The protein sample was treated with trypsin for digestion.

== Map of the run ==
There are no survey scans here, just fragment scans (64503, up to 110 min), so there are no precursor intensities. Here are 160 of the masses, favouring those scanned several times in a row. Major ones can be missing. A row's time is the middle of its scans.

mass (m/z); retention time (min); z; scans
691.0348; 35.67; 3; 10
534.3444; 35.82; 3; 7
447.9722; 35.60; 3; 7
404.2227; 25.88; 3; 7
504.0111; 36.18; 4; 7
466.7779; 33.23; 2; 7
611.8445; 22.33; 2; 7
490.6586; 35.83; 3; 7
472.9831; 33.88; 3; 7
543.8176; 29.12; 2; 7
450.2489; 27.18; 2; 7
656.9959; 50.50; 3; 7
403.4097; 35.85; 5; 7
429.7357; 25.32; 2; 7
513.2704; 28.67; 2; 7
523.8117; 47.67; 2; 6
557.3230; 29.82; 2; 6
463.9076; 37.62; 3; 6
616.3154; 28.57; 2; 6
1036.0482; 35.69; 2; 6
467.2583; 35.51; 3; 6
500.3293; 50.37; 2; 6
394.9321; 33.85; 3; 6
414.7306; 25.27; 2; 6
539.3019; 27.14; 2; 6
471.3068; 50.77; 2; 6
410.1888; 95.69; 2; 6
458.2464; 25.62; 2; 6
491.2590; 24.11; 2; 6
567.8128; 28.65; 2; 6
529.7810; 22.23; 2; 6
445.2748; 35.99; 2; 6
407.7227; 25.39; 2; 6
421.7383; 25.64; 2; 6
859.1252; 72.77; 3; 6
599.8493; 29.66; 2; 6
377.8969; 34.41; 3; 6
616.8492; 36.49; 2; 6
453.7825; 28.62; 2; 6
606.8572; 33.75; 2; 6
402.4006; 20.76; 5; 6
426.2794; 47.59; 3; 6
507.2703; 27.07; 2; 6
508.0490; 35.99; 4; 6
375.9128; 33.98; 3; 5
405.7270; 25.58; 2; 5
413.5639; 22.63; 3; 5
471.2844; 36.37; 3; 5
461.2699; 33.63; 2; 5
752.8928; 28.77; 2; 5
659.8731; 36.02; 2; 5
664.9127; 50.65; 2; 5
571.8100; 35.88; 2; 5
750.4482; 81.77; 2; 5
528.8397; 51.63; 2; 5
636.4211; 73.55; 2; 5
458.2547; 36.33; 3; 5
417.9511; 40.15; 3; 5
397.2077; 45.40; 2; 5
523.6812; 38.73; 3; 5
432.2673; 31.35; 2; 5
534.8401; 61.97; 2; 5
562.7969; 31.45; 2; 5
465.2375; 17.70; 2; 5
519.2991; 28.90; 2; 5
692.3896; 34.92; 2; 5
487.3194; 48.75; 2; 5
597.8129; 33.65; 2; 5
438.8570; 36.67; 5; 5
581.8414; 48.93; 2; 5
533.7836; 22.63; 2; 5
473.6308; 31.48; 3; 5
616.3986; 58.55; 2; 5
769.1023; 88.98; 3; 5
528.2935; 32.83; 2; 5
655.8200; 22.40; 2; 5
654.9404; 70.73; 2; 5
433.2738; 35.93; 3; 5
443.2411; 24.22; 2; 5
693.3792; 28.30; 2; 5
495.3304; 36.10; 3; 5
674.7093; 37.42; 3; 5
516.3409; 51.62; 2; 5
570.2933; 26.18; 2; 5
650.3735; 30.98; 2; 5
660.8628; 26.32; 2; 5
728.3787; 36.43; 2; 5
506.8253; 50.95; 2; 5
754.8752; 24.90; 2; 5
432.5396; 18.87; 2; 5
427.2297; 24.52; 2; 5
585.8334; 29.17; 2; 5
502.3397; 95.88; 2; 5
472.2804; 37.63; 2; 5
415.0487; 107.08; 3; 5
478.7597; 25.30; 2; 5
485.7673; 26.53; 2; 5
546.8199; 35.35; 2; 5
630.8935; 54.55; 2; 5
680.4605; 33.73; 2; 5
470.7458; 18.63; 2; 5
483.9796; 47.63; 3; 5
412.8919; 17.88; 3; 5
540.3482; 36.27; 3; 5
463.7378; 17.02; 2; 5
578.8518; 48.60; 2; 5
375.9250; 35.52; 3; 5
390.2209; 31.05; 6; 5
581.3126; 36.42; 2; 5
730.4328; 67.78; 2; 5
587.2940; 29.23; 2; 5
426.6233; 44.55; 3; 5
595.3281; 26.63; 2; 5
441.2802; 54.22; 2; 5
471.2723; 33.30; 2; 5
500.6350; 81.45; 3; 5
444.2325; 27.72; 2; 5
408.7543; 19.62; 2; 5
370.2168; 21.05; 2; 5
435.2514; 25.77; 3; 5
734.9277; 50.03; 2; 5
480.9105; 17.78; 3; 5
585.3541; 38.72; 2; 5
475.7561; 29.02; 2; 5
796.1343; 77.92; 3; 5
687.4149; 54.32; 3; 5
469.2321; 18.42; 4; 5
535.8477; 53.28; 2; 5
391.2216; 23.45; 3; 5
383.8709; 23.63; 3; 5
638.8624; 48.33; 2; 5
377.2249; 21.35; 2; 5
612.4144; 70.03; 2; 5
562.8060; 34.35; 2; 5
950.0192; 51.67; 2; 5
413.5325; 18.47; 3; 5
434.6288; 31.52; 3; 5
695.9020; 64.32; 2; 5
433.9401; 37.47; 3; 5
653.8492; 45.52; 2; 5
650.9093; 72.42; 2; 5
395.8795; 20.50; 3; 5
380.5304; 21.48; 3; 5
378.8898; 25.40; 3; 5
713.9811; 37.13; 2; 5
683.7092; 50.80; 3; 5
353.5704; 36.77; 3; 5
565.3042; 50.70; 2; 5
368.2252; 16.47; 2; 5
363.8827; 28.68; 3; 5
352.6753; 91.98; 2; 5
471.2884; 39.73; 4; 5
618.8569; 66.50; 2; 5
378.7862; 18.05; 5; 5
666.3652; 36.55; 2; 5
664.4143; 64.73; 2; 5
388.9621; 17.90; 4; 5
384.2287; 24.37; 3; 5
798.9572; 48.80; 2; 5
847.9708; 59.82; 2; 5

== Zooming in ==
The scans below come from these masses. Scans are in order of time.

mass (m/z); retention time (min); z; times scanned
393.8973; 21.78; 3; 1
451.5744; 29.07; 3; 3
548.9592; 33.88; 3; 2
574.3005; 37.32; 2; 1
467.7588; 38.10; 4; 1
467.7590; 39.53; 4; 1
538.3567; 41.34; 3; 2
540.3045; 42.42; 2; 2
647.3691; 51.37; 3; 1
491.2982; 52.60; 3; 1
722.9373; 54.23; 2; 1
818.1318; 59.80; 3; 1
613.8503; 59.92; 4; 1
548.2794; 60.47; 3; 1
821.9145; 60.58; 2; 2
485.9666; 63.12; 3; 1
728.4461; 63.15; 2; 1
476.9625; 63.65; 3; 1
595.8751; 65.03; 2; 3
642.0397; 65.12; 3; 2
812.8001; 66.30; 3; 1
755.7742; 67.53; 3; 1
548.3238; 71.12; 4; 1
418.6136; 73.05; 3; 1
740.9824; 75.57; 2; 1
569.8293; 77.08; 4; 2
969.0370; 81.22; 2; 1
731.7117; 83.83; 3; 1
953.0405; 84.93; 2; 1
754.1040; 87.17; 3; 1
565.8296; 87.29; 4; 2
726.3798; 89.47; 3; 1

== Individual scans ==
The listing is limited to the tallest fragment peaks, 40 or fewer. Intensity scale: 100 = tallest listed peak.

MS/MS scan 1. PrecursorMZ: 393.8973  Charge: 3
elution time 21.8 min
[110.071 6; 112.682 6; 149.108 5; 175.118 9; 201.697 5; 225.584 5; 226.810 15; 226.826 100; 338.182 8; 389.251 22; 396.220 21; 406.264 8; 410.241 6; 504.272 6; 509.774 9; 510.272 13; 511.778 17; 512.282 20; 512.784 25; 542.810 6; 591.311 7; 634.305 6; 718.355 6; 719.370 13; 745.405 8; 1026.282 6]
Peptide candidates:
* [TMTpro]-RQSDITR (fairly high, 95%)
Marked peaks:
175.118 → y1
389.251 → y3
504.272 → y4
591.311 → y5
719.370 → y6
396.220 → b4++

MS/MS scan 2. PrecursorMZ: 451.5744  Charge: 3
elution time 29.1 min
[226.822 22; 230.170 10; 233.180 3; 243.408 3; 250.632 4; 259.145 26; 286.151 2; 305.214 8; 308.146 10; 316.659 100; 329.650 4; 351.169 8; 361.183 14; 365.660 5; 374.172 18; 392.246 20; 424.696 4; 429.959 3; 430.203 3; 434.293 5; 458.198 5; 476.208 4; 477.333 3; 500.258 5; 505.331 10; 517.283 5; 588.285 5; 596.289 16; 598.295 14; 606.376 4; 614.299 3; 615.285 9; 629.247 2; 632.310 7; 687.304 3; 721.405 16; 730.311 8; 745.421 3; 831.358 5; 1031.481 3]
Peptide candidates:
* [TMTpro]-SLTN[Deamidated]DRGER (high, 99%)
Marked peaks:
361.183 → y3
517.283 → y4
259.145 → y4++
632.310 → y5
316.659 → y5++
374.172 → y6++
424.696 → y7++
392.246 → b1
505.331 → b2
606.376 → b3
721.405 → b4
286.151 → y2-H2O
500.258 → y4-NH3
250.632 → y4-NH3++
614.299 → y5-H2O
615.285 → y5-NH3
308.146 → y5-NH3++
730.311 → y6-NH3
365.660 → y6-NH3++
831.358 → y7-NH3
477.333 → a2
458.198 → int. DRGE
305.214 → cleaved tag

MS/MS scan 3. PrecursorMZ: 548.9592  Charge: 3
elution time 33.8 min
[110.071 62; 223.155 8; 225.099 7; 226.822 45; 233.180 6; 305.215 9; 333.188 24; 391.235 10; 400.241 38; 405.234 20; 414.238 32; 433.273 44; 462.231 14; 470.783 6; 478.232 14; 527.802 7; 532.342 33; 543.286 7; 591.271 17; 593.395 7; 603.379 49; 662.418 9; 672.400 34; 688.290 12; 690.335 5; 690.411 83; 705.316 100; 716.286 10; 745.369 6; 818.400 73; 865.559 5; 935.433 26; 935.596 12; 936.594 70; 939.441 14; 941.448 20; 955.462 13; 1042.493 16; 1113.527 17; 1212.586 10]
Peptide candidates:
* [TMTpro]-QVASHINEETGR (high, 99%)
Marked peaks:
333.188 → y3
462.231 → y4
591.271 → y5
705.316 → y6
818.400 → y7
955.462 → y8
478.232 → y8++
1042.493 → y9
1113.527 → y10
1212.586 → y11
433.273 → b1
532.342 → b2
603.379 → b3
690.411 → b4
414.238 → b5++
470.783 → b6++
527.802 → b7++
688.290 → y6-NH3
672.400 → b4-H2O
405.234 → b5-H2O++
662.418 → a4
543.286 → prec-NH3+++
225.099 → int. SH
110.071 → Imm-H
305.215 → cleaved tag

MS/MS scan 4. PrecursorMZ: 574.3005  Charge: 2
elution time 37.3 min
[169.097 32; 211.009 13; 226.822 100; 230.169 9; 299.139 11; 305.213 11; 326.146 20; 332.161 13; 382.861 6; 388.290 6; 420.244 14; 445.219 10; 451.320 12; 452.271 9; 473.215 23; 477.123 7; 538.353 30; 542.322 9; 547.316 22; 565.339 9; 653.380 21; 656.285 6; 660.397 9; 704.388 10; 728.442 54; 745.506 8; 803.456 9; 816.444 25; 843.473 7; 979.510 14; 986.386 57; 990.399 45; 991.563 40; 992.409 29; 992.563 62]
Peptide candidates: no reliable match

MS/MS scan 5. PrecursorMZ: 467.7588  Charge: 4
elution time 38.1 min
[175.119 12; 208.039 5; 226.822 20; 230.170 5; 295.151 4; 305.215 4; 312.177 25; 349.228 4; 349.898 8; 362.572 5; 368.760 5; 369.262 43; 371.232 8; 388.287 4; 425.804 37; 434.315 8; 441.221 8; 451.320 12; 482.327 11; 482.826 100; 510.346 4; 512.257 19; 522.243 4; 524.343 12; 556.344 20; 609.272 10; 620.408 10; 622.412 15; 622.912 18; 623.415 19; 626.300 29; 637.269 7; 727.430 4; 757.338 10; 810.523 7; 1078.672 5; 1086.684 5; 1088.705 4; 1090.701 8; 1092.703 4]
Peptide candidates:
* [TMTpro]-K[TMTpro]LNM[Oxidation]MNAEHR (high, 99%)
Marked peaks:
175.119 → y1
312.177 → y2
441.221 → y3
512.257 → y4
626.300 → y5
757.338 → y6
369.262 → b1++
425.804 → b2++
482.826 → b3++
556.344 → b4++
295.151 → y2-NH3
609.272 → y5-NH3
305.215 → cleaved tag

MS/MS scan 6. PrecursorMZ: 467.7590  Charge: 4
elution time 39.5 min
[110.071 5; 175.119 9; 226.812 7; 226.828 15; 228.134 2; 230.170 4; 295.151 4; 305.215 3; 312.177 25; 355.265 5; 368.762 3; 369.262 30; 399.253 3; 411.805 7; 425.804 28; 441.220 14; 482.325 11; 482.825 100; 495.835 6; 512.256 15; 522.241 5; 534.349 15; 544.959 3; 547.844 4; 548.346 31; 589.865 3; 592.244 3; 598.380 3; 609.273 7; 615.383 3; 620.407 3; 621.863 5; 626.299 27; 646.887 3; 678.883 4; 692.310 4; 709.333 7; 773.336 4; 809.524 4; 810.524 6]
Same precursor as scan 5. A modification may sit on another residue here, which would move the fragments between the two sites. Shared peaks include scan 5's b1++, b2++, b3++, y1, y2, y3, y4 and y5.
Peptide candidates:
* [TMTpro]-K[TMTpro]LNMM[Oxidation]NAEHR (high, 98%)
Marked peaks:
175.119 → y1
312.177 → y2
441.220 → y3
512.256 → y4
626.299 → y5
773.336 → y6
369.262 → b1++
425.804 → b2++
482.825 → b3++
548.346 → b4++
621.863 → b5++
678.883 → b6++
295.151 → y2-NH3
609.273 → y5-NH3
709.333 → y6-CH4SO
228.134 → int. LN
110.071 → Imm-H
305.215 → cleaved tag

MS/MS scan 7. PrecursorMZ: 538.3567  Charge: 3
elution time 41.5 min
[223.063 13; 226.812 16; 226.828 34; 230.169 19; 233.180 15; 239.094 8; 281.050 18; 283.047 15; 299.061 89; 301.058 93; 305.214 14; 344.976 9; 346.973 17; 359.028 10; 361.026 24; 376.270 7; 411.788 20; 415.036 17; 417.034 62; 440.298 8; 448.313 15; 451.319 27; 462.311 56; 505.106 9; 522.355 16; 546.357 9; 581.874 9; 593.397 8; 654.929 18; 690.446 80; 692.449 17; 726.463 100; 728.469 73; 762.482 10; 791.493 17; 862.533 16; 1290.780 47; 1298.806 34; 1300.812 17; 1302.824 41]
Peptide candidates:
* [TMTpro]-SVK[TMTpro]PAAK[TMTpro] (fairly high, 95%)
Marked peaks:
451.319 → y1
522.355 → y2
593.397 → y3
690.446 → y4
462.311 → b3++
546.357 → b5++
581.874 → b6++
305.214 → cleaved tag

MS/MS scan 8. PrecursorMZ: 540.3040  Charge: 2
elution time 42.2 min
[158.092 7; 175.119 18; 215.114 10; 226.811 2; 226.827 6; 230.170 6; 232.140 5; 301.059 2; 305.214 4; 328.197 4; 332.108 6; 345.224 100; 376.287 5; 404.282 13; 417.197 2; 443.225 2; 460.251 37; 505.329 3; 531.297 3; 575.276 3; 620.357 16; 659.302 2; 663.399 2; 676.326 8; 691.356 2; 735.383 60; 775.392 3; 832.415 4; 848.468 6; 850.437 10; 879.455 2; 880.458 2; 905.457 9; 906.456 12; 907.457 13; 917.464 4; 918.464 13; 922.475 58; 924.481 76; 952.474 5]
Peptide candidates:
* [TMTpro]-VTDDIGR (high, 99%)
Marked peaks:
175.119 → y1
232.140 → y2
345.224 → y3
460.251 → y4
575.276 → y5
676.326 → y6
404.282 → b1
505.329 → b2
620.357 → b3
735.383 → b4
848.468 → b5
158.092 → y1-NH3
215.114 → y2-NH3
328.197 → y3-NH3
443.225 → y4-NH3
659.302 → y6-NH3
376.287 → a1
531.297 → prec-H2O++
332.108 → int. TDD
305.214 → cleaved tag

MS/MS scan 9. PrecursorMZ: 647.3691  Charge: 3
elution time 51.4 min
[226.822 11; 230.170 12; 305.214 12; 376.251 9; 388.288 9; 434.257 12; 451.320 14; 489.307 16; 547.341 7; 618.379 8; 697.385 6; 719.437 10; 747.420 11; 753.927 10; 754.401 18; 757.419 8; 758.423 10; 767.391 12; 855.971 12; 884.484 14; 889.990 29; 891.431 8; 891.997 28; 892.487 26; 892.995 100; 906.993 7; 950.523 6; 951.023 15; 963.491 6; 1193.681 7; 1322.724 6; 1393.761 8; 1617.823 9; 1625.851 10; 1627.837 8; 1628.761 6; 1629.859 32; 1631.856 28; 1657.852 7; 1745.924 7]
Peptide candidates:
* [TMTpro]-ELAESEGAIERK[TMTpro] (high, 99%)
Marked peaks:
451.320 → y1
489.307 → y6++
1193.681 → y8
1322.724 → y9
1393.761 → y10
697.385 → y10++
753.927 → y11++
434.257 → b1
547.341 → b2
618.379 → b3
747.420 → b4
963.491 → b6
719.437 → y3-NH3
305.214 → cleaved tag

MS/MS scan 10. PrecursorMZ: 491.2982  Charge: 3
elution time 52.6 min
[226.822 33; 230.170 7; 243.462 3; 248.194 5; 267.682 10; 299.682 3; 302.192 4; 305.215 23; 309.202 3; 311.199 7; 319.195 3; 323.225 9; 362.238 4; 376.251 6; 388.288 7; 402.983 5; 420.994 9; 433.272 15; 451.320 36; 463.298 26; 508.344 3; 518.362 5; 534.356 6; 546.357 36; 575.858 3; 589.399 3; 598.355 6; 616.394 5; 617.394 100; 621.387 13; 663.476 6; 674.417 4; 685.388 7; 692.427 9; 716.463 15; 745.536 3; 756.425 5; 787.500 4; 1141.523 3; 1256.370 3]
Peptide candidates:
* [TMTpro]-AGLAVASM[Oxidation]K[TMTpro] (high, 99%)
Marked peaks:
451.320 → y1
598.355 → y2
299.682 → y2++
685.388 → y3
756.425 → y4
376.251 → b1
433.272 → b2
546.357 → b3
617.394 → b4
716.463 → b5
787.500 → b6
534.356 → y2-CH4SO
267.682 → y2-CH4SO++
621.387 → y3-CH4SO
692.427 → y4-CH4SO
518.362 → a3
589.399 → a4
305.215 → cleaved tag

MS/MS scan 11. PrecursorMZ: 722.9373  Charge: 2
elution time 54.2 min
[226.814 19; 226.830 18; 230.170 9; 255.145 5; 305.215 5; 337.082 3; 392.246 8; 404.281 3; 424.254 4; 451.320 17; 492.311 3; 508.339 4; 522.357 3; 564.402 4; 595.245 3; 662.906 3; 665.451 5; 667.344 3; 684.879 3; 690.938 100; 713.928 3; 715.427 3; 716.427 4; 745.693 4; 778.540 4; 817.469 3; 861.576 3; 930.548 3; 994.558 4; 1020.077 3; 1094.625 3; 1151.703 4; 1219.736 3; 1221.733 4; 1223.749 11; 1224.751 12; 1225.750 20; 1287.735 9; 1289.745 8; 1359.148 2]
Peptide candidates:
* [TMTpro]-SQM[Oxidation]ITLK[TMTpro] (high, 99%)
Marked peaks:
451.320 → y1
564.402 → y2
665.451 → y3
778.540 → y4
392.246 → b1
667.344 → b3
994.558 → b6
861.576 → y5-CH4SO
716.427 → b4-CH4SO
817.469 → b5-CH4SO
492.311 → a2
690.938 → prec-CH4SO++
713.928 → prec-H2O++
305.215 → cleaved tag

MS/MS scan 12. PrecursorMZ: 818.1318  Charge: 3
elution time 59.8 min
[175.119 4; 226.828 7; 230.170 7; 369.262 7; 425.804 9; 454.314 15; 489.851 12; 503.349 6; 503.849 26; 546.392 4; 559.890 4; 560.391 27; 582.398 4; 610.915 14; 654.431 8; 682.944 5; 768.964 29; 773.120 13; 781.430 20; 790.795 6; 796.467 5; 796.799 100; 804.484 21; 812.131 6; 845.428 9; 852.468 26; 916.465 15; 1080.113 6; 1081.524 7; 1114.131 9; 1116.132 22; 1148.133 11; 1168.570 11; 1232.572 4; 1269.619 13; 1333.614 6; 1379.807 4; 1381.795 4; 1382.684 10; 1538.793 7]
Peptide candidates:
* [TMTpro]-K[TMTpro]IGVLTSGGDAPGM[Oxidation]NAAIR (high, 99%)
Marked peaks:
175.119 → y1
845.428 → y8
916.465 → y9
1232.572 → y13
1333.614 → y14
369.262 → b1++
425.804 → b2++
454.314 → b3++
503.849 → b4++
560.391 → b5++
610.915 → b6++
654.431 → b7++
682.944 → b8++
768.964 → b10++
804.484 → b11++
781.430 → y8-CH4SO
852.468 → y9-CH4SO
1168.570 → y13-CH4SO
1269.619 → y14-CH4SO
1538.793 → y17-CH4SO
796.799 → prec-CH4SO+++
812.131 → prec-H2O+++

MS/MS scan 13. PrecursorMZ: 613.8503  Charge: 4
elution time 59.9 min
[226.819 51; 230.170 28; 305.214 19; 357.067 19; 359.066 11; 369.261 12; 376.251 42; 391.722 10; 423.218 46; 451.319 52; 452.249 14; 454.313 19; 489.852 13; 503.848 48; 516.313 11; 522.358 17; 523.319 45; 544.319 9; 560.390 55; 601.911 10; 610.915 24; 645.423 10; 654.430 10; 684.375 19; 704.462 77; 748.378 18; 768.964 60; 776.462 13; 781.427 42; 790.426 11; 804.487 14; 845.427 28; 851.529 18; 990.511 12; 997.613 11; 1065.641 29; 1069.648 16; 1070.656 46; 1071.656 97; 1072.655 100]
The same neutral mass as scan 12, in a different charge state and at about the same time. Shared peaks include that scan's b3++, b4++, b5++, b6++, b7++, b10++, b11++ and y8.
Peptide candidates:
* [TMTpro]-K[TMTpro]IGVLTSGGDAPGM[Oxidation]NAAIR (high, 99%)
Marked peaks:
544.319 → y5
748.378 → y7
845.427 → y8
423.218 → y8++
369.261 → b1++
454.313 → b3++
503.848 → b4++
560.390 → b5++
610.915 → b6++
654.430 → b7++
768.964 → b10++
804.487 → b11++
684.375 → y7-CH4SO
781.427 → y8-CH4SO
601.911 → b6-H2O++
645.423 → b7-H2O++
305.214 → cleaved tag

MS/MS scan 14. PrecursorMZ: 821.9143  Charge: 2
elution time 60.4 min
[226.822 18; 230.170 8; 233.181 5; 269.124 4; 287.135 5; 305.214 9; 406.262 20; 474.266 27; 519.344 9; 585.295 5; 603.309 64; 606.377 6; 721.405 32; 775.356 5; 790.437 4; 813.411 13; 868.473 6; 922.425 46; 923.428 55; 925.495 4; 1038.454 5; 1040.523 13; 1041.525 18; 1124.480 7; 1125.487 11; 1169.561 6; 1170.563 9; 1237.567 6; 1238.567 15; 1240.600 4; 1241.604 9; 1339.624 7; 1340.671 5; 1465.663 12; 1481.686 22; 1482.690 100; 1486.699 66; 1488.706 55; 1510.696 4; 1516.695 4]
Peptide candidates:
* [TMTpro]-TLSDFGDEAVER (high, 99%)
Marked peaks:
474.266 → y4
603.309 → y5
775.356 → y7
922.425 → y8
1124.480 → y10
1237.567 → y11
406.262 → b1
519.344 → b2
606.377 → b3
721.405 → b4
868.473 → b5
925.495 → b6
1040.523 → b7
1169.561 → b8
1240.600 → b9
287.135 → y2-NH3
585.295 → y5-H2O
305.214 → cleaved tag

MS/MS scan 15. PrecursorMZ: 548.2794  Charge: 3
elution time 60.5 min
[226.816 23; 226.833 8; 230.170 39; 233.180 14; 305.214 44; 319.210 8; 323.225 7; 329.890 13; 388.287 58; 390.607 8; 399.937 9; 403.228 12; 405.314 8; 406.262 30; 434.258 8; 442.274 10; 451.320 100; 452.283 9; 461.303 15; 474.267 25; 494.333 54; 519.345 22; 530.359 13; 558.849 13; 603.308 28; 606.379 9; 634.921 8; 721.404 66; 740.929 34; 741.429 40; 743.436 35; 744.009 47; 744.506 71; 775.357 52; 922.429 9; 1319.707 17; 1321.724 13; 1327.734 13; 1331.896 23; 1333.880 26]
Same neutral mass as scan 14, in a different charge state and at about the same time. Shared peaks include that scan's b1, b2, b3, b4, y4, y5, y7 and y8.
Peptide candidates:
* [TMTpro]-TLSDFGDEAVER (high, 99%)
Marked peaks:
403.228 → y3
474.267 → y4
603.308 → y5
775.357 → y7
922.429 → y8
406.262 → b1
519.345 → b2
606.379 → b3
721.404 → b4
305.214 → cleaved tag

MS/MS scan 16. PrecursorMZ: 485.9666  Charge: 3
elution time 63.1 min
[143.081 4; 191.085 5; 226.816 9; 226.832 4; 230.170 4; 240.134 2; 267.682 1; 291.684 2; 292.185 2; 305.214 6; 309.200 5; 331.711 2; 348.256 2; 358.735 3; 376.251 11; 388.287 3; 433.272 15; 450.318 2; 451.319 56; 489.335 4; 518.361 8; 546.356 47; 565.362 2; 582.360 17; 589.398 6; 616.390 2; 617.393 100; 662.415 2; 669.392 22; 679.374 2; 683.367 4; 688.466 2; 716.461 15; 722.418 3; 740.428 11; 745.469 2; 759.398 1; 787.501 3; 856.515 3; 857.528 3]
Compared with scan 10, this peptide measures about 15.99 Da lighter. The peaks in common include that scan's b1, b2, b3, b4, b5, b6 and y1. Moved by the same mass, divided by the ion's charge: scan 10's y2 to 582.360, y2++ to 291.684, y3 to 669.392, y4 to 740.428.
Peptide candidates:
* [TMTpro]-AGLAVASMK[TMTpro] (high, 99%)
Marked peaks:
451.319 → y1
582.360 → y2
291.684 → y2++
669.392 → y3
740.428 → y4
376.251 → b1
433.272 → b2
546.356 → b3
617.393 → b4
716.461 → b5
787.501 → b6
722.418 → y4-H2O
856.515 → b7-H2O
348.256 → a1
518.361 → a3
589.398 → a4
688.466 → a5
305.214 → cleaved tag

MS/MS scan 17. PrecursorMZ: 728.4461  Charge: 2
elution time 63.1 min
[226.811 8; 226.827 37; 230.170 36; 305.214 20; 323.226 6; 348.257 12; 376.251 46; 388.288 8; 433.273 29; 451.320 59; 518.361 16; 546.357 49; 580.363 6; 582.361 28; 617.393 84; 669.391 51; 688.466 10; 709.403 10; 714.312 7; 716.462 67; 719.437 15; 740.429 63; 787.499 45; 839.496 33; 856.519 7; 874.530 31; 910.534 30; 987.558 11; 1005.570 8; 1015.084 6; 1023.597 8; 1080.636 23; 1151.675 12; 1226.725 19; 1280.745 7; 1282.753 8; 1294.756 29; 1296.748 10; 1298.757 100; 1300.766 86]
The same neutral mass as scan 16, in a different charge state and at about the same time. Recurring here: that scan's b3, b4, b5, b6, y1, y2, y3 and y4.
Peptide candidates:
* [TMTpro]-AGLAVASMK[TMTpro] (high, 99%)
Marked peaks:
451.320 → y1
582.361 → y2
669.391 → y3
740.429 → y4
839.496 → y5
910.534 → y6
1080.636 → y8
376.251 → b1
433.273 → b2
546.357 → b3
617.393 → b4
716.462 → b5
787.499 → b6
874.530 → b7
1005.570 → b8
856.519 → b7-H2O
987.558 → b8-H2O
348.257 → a1
518.361 → a3
688.466 → a5
719.437 → prec-H2O++
305.214 → cleaved tag

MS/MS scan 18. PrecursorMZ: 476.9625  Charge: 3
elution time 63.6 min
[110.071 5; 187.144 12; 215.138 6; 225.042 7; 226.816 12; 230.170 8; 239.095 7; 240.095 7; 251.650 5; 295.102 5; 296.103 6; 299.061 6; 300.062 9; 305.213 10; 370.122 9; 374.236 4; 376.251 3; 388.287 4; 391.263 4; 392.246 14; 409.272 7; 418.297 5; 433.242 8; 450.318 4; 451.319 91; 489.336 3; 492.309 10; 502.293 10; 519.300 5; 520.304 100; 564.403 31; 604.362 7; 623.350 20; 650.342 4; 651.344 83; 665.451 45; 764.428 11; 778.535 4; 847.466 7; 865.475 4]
Against scan 11, the neutral mass is about 15.99 Da lighter. Shared peaks include scan 11's b1, y1, y2, y3 and y4. Moved by the same mass: that scan's b3 to 651.344.
Peptide candidates:
* [TMTpro]-SQMITLK[TMTpro] (high, 99%)
Marked peaks:
451.319 → y1
564.403 → y2
665.451 → y3
778.535 → y4
392.246 → b1
520.304 → b2
651.344 → b3
764.428 → b4
865.475 → b5
502.293 → b2-H2O
847.466 → b5-H2O
492.309 → a2
623.350 → a3
187.144 → int. IT-CO
215.138 → int. IT
305.213 → cleaved tag

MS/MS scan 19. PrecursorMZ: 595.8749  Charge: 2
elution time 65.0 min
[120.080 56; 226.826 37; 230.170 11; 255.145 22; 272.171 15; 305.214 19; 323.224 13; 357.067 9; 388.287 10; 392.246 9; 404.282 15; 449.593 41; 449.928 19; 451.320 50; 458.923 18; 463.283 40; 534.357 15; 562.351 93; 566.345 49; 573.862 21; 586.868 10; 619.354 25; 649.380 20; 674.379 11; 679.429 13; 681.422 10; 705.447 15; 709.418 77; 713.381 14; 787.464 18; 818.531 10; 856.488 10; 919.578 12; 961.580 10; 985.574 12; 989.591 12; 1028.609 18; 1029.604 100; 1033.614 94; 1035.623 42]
Peptide candidates:
* [TMTpro]-VLSTLTPR (fairly high, 90%)
Marked peaks:
272.171 → y2
674.379 → y6
787.464 → y7
404.282 → b1
705.447 → b4
818.531 → b5
919.578 → b6
255.145 → y2-NH3
586.868 → prec-H2O++
305.214 → cleaved tag
Likely interfering peptide: [TMTpro]-SAVFFSQM[Oxidation]DK[TMTpro] (3+, m/z 595.32): y1 451.320, b2 463.283, b3 562.351, y2 566.345, b4 709.418, y3 713.381, b5 856.488

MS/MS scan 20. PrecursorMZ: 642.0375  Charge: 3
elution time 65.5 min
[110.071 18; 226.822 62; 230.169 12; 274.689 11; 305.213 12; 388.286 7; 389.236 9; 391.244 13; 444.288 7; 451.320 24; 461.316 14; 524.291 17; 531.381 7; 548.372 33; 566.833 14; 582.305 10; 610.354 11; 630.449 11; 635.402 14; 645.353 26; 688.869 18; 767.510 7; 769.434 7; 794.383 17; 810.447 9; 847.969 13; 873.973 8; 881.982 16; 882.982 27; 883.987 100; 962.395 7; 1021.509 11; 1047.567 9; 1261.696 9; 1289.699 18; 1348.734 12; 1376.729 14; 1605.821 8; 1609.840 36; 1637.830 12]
Peptide candidates:
* [TMTpro]-RPPMFNLESPK[TMTpro] (high, 99%)
Marked peaks:
451.320 → y1
548.372 → y2
274.689 → y2++
635.402 → y3
461.316 → b1
1047.567 → b6
524.291 → b6++
1289.699 → b8
645.353 → b8++
1376.729 → b9
688.869 → b9++
1348.734 → y9-H2O
769.434 → b4-NH3
1261.696 → a8
305.213 → cleaved tag

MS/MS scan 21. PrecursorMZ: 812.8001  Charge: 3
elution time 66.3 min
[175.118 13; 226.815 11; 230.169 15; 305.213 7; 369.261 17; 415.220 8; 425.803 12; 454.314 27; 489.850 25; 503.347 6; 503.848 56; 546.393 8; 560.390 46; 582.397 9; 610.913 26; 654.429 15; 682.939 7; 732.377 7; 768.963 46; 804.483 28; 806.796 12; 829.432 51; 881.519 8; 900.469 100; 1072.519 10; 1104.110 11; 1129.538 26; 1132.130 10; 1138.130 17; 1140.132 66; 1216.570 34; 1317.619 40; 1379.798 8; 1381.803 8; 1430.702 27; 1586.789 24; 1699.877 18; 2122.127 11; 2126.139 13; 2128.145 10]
Compared with scan 13, this peptide measures about 15.99 Da lighter. Shared peaks include scan 13's b1++, b3++, b4++, b5++, b6++, b7++, b10++ and b11++. Moved by the same mass, divided by the ion's charge: that scan's y7 to 732.377, y8 to 829.432, y8++ to 415.220.
Peptide candidates:
* [TMTpro]-K[TMTpro]IGVLTSGGDAPGMNAAIR (high, 99%)
Marked peaks:
175.118 → y1
732.377 → y7
829.432 → y8
415.220 → y8++
900.469 → y9
1072.519 → y11
1129.538 → y12
1216.570 → y13
1317.619 → y14
1430.702 → y15
1586.789 → y17
1699.877 → y18
369.261 → b1++
425.803 → b2++
454.314 → b3++
503.848 → b4++
560.390 → b5++
610.913 → b6++
654.429 → b7++
682.939 → b8++
768.963 → b10++
804.483 → b11++
881.519 → b13++
806.796 → prec-H2O+++
305.213 → cleaved tag

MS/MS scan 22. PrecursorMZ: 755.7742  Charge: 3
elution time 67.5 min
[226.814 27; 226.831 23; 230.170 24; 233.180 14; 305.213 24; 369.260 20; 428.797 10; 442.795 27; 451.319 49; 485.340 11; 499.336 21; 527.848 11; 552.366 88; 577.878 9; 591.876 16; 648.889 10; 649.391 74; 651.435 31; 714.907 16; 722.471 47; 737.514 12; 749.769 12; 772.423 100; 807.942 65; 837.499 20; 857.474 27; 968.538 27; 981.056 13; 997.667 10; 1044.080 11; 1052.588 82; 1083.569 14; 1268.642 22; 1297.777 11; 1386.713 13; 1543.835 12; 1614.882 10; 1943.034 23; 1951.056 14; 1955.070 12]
Peptide candidates:
* [TMTpro]-K[TMTpro]FLGQDMDAVTK[TMTpro] (high, 99%)
Marked peaks:
451.319 → y1
552.366 → y2
651.435 → y3
722.471 → y4
837.499 → y5
968.538 → y6
1083.569 → y7
1268.642 → y9
737.514 → b1
369.260 → b1++
442.795 → b2++
997.667 → b3
499.336 → b3++
527.848 → b4++
591.876 → b5++
1297.777 → b6
649.391 → b6++
714.907 → b7++
1543.835 → b8
772.423 → b8++
1614.882 → b9
807.942 → b9++
857.474 → b10++
749.769 → prec-H2O+++
305.213 → cleaved tag

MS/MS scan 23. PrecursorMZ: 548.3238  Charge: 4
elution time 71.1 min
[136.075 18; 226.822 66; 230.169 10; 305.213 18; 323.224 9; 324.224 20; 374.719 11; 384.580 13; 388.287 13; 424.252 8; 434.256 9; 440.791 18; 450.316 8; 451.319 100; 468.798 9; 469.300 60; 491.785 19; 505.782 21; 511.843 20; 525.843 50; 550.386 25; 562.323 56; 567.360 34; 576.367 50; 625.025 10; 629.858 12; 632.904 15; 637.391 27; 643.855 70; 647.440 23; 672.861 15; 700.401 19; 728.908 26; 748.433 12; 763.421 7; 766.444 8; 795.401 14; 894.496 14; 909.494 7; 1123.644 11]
Peptide candidates:
* [TMTpro]-RLESGYLYLGSPVK[TMTpro] (high, 99%)
Marked peaks:
451.319 → y1
550.386 → y2
647.440 → y3
324.224 → y3++
424.252 → b5++
505.782 → b6++
1123.644 → b7
562.323 → b7++
643.855 → b8++
700.401 → b9++
728.908 → b10++
763.421 → b11-H2O++
136.075 → Imm-Y
305.213 → cleaved tag

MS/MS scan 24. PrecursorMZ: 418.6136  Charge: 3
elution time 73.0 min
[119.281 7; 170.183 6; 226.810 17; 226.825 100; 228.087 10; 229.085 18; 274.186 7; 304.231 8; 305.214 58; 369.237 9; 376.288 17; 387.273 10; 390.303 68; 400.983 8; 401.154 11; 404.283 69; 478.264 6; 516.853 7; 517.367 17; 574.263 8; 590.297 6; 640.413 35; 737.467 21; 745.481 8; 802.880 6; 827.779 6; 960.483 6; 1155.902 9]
Peptide candidates: no confident match

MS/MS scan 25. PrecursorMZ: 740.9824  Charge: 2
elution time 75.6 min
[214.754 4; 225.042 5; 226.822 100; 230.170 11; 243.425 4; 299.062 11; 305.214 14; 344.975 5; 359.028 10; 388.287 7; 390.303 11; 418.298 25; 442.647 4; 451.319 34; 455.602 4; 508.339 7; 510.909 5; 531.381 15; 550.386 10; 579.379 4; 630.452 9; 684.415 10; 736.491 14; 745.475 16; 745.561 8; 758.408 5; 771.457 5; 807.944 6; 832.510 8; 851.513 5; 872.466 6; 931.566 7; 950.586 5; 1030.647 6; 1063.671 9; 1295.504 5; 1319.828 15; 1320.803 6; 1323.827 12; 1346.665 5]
Peptide candidates:
* [TMTpro]-ILVN[Deamidated]SVVK[TMTpro] (high, 99%)
Marked peaks:
451.319 → y1
550.386 → y2
736.491 → y4
851.513 → y5
950.586 → y6
1063.671 → y7
418.298 → b1
531.381 → b2
630.452 → b3
745.475 → b4
832.510 → b5
931.566 → b6
1030.647 → b7
390.303 → a1
305.214 → cleaved tag

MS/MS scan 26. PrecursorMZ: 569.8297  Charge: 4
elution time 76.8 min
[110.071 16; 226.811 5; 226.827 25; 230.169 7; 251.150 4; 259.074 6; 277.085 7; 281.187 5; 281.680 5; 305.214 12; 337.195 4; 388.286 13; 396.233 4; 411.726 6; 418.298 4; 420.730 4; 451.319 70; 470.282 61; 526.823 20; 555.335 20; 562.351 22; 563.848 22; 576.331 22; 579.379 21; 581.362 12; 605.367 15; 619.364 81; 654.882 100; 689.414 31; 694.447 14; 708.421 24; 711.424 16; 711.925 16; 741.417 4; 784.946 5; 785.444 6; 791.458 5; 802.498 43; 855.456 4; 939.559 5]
Peptide candidates:
* [TMTpro]-AAEIIHIGQAIM[Oxidation]EQK[TMTpro] (high, 99%)
Marked peaks:
451.319 → y1
579.379 → y2
708.421 → y3
855.456 → y4
576.331 → b3
689.414 → b4
802.498 → b5
939.559 → b6
470.282 → b6++
526.823 → b7++
555.335 → b8++
619.364 → b9++
654.882 → b10++
711.424 → b11++
784.946 → b12++
562.351 → y2-NH3
281.680 → y2-NH3++
791.458 → y4-CH4SO
785.444 → y11-H2O++
251.150 → int. IH
259.074 → int. M[Oxidation]E-H2O
277.085 → int. M[Oxidation]E
110.071 → Imm-H
305.214 → cleaved tag
711.925 → b11++ 13C

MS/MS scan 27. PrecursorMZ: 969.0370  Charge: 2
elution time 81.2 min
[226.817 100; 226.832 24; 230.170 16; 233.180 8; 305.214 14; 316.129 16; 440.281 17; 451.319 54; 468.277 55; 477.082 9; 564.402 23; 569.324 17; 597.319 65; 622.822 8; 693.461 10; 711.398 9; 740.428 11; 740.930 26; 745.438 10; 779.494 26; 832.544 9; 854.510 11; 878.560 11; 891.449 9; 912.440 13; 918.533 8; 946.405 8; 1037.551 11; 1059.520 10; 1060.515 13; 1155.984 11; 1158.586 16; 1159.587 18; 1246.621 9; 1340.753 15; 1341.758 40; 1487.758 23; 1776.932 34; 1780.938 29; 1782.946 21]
Peptide candidates:
* [TMTpro]-YEPW[Dioxidation]FVSQIK[TMTpro] (fairly high, 90%)
Marked peaks:
451.319 → y1
564.402 → y2
779.494 → y4
878.560 → y5
1340.753 → y8
468.277 → b1
597.319 → b2
912.440 → b4
1158.586 → b6
440.281 → a1
569.324 → a2
305.214 → cleaved tag
1159.587 → b6 13C

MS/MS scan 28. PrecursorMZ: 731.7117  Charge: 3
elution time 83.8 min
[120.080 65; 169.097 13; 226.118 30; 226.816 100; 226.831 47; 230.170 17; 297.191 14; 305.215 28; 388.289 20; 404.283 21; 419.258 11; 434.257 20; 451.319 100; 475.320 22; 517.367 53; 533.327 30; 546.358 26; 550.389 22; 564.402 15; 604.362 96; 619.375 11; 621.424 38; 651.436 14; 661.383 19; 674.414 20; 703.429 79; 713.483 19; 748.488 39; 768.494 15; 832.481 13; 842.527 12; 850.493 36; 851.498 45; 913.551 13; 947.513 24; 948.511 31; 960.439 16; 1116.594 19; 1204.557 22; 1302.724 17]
Peptide candidates:
* [TMTpro]-VLPVEM[Oxidation]PFSAVYYSDR (fairly high, 90%)
Marked peaks:
960.439 → y8
1204.557 → y10
404.283 → b1
517.367 → b2
713.483 → b4
842.527 → b5
120.080 → Imm-F
305.215 → cleaved tag
Likely interfering peptide: [TMTpro]-GLAQGTDVSFGSFGLK[TMTpro] (3+, m/z 731.41): y1 451.319, b2 475.320, b3 546.358, y2 564.402, y3 621.424, b4 674.414, y4 768.494, b6 832.481, b7 947.513

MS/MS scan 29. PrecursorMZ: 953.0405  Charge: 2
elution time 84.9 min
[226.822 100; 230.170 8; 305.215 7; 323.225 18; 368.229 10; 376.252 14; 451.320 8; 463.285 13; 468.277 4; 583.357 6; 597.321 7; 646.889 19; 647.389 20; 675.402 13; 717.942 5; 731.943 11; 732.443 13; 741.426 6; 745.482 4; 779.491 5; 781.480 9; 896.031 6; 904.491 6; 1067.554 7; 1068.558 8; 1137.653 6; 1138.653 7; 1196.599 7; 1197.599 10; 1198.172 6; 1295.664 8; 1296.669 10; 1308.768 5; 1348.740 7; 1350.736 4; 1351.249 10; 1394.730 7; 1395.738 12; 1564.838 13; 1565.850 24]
Compared with scan 27, this peptide measures about 31.99 Da lighter. Recurring here: scan 27's b1, b2, y1 and y4. Shifted by that mass: scan 27's y8 to 1308.768.
Peptide candidates:
* [TMTpro]-YEPWFVSQIK[TMTpro] (fairly high, 90%)
Marked peaks:
451.320 → y1
779.491 → y4
1308.768 → y8
468.277 → b1
597.321 → b2
305.215 → cleaved tag

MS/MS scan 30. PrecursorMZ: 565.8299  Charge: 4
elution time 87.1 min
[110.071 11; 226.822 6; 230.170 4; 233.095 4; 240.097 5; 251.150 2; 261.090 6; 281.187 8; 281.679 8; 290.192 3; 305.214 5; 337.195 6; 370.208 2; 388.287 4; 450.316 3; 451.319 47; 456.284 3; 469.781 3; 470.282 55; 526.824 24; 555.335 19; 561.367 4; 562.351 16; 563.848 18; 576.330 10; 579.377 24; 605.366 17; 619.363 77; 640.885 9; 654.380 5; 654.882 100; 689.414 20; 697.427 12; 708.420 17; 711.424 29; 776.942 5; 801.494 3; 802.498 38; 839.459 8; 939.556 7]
Compared with scan 26, the neutral mass is about 16.00 Da lighter. Shared peaks include that scan's b7++, b8++, b9++, b10++, b11++, y1, y2 and y3. Shifted by that mass, divided by the ion's charge: that scan's b12++ to 776.942, y4 to 839.459.
Peptide candidates:
* [TMTpro]-AAEIIHIGQAIMEQK[TMTpro] (high, 99%)
Marked peaks:
451.319 → y1
579.377 → y2
290.192 → y2++
708.420 → y3
839.459 → y4
576.330 → b3
689.414 → b4
802.498 → b5
939.556 → b6
470.282 → b6++
526.824 → b7++
555.335 → b8++
619.363 → b9++
654.882 → b10++
711.424 → b11++
776.942 → b12++
561.367 → y2-H2O
562.351 → y2-NH3
281.679 → y2-NH3++
233.095 → int. ME-CO
251.150 → int. IH
261.090 → int. ME
370.208 → int. IGQA
110.071 → Imm-H
305.214 → cleaved tag

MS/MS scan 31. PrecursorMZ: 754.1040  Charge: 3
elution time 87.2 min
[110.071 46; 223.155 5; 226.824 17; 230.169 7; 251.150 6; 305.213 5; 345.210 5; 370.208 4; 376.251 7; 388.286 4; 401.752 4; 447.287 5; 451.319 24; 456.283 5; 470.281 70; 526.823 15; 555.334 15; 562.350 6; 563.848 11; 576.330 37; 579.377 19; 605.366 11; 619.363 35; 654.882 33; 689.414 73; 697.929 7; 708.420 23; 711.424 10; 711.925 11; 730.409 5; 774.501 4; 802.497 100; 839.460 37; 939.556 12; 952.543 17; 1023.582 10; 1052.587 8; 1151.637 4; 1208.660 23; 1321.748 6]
The same neutral mass as scan 30, at another charge and at about the same time. Shared peaks include that scan's b8++, b9++, b10++, b11++, y1, y2, y3 and y4.
Peptide candidates:
* [TMTpro]-AAEIIHIGQAIMEQK[TMTpro] (high, 99%)
Marked peaks:
451.319 → y1
579.377 → y2
708.420 → y3
839.460 → y4
952.543 → y5
1023.582 → y6
1151.637 → y7
1208.660 → y8
1321.748 → y9
376.251 → b1
447.287 → b2
576.330 → b3
689.414 → b4
802.497 → b5
939.556 → b6
470.281 → b6++
526.823 → b7++
555.334 → b8++
619.363 → b9++
654.882 → b10++
711.424 → b11++
562.350 → y2-NH3
774.501 → a5
223.155 → int. IH-CO
251.150 → int. IH
370.208 → int. IGQA
110.071 → Imm-H
305.213 → cleaved tag
711.925 → b11++ 13C

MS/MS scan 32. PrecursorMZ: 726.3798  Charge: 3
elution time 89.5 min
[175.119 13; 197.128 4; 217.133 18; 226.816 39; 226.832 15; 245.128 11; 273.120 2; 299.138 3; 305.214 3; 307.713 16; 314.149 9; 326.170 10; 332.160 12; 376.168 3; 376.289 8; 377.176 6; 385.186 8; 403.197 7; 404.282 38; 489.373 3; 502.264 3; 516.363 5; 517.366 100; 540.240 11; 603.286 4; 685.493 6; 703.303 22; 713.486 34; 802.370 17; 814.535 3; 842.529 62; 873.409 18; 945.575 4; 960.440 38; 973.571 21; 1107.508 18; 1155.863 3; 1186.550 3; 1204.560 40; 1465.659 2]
Compared with scan 28, this peptide measures about 16.00 Da lighter. Recurring here: scan 28's b1, b2, b4, b5, y8 and y10.
Peptide candidates:
* [TMTpro]-VLPVEMPFSAVYYSDR (high, 99%)
Marked peaks:
175.119 → y1
377.176 → y3
540.240 → y4
703.303 → y5
802.370 → y6
873.409 → y7
960.440 → y8
1107.508 → y9
1204.560 → y10
404.282 → b1
517.366 → b2
713.486 → b4
842.529 → b5
973.571 → b6
273.120 → y2-NH3
1186.550 → y10-H2O
376.289 → a1
489.373 → a2
685.493 → a4
814.535 → a5
945.575 → a6
197.128 → int. PV
217.133 → int. PF-CO
245.128 → int. PF
314.149 → int. PFS-H2O
326.170 → int. PVE
332.160 → int. PFS
376.168 → int. MPF
403.197 → int. PFSA
502.264 → int. PFSAV
305.214 → cleaved tag

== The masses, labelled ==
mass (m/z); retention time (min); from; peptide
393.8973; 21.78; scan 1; [TMTpro]-RQSDITR
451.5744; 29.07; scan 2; [TMTpro]-SLTN[Deamidated]DRGER
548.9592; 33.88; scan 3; [TMTpro]-QVASHINEETGR
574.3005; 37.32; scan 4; not assigned
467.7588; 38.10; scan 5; [TMTpro]-K[TMTpro]LNM[Oxidation]MNAEHR
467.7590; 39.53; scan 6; [TMTpro]-K[TMTpro]LNMM[Oxidation]NAEHR
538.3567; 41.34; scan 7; [TMTpro]-SVK[TMTpro]PAAK[TMTpro]
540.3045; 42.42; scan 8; [TMTpro]-VTDDIGR
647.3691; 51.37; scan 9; [TMTpro]-ELAESEGAIERK[TMTpro]
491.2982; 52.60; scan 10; [TMTpro]-AGLAVASM[Oxidation]K[TMTpro]
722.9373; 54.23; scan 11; [TMTpro]-SQM[Oxidation]ITLK[TMTpro]
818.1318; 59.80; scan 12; [TMTpro]-K[TMTpro]IGVLTSGGDAPGM[Oxidation]NAAIR
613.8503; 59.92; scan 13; [TMTpro]-K[TMTpro]IGVLTSGGDAPGM[Oxidation]NAAIR
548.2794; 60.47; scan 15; [TMTpro]-TLSDFGDEAVER
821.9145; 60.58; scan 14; [TMTpro]-TLSDFGDEAVER
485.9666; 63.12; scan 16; [TMTpro]-AGLAVASMK[TMTpro]
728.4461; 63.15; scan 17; [TMTpro]-AGLAVASMK[TMTpro]
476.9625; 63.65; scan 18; [TMTpro]-SQMITLK[TMTpro]
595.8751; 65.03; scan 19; [TMTpro]-VLSTLTPR
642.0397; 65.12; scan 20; [TMTpro]-RPPMFNLESPK[TMTpro]
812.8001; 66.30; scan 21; [TMTpro]-K[TMTpro]IGVLTSGGDAPGMNAAIR
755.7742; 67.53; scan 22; [TMTpro]-K[TMTpro]FLGQDMDAVTK[TMTpro]
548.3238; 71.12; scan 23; [TMTpro]-RLESGYLYLGSPVK[TMTpro]
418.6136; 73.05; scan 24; not assigned
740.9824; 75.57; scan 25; [TMTpro]-ILVN[Deamidated]SVVK[TMTpro]
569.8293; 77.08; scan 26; [TMTpro]-AAEIIHIGQAIM[Oxidation]EQK[TMTpro]
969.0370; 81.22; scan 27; [TMTpro]-YEPW[Dioxidation]FVSQIK[TMTpro]
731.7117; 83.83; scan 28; [TMTpro]-VLPVEM[Oxidation]PFSAVYYSDR
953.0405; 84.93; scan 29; [TMTpro]-YEPWFVSQIK[TMTpro]
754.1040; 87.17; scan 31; [TMTpro]-AAEIIHIGQAIMEQK[TMTpro]
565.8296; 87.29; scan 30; [TMTpro]-AAEIIHIGQAIMEQK[TMTpro]
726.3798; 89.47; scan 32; [TMTpro]-VLPVEMPFSAVYYSDR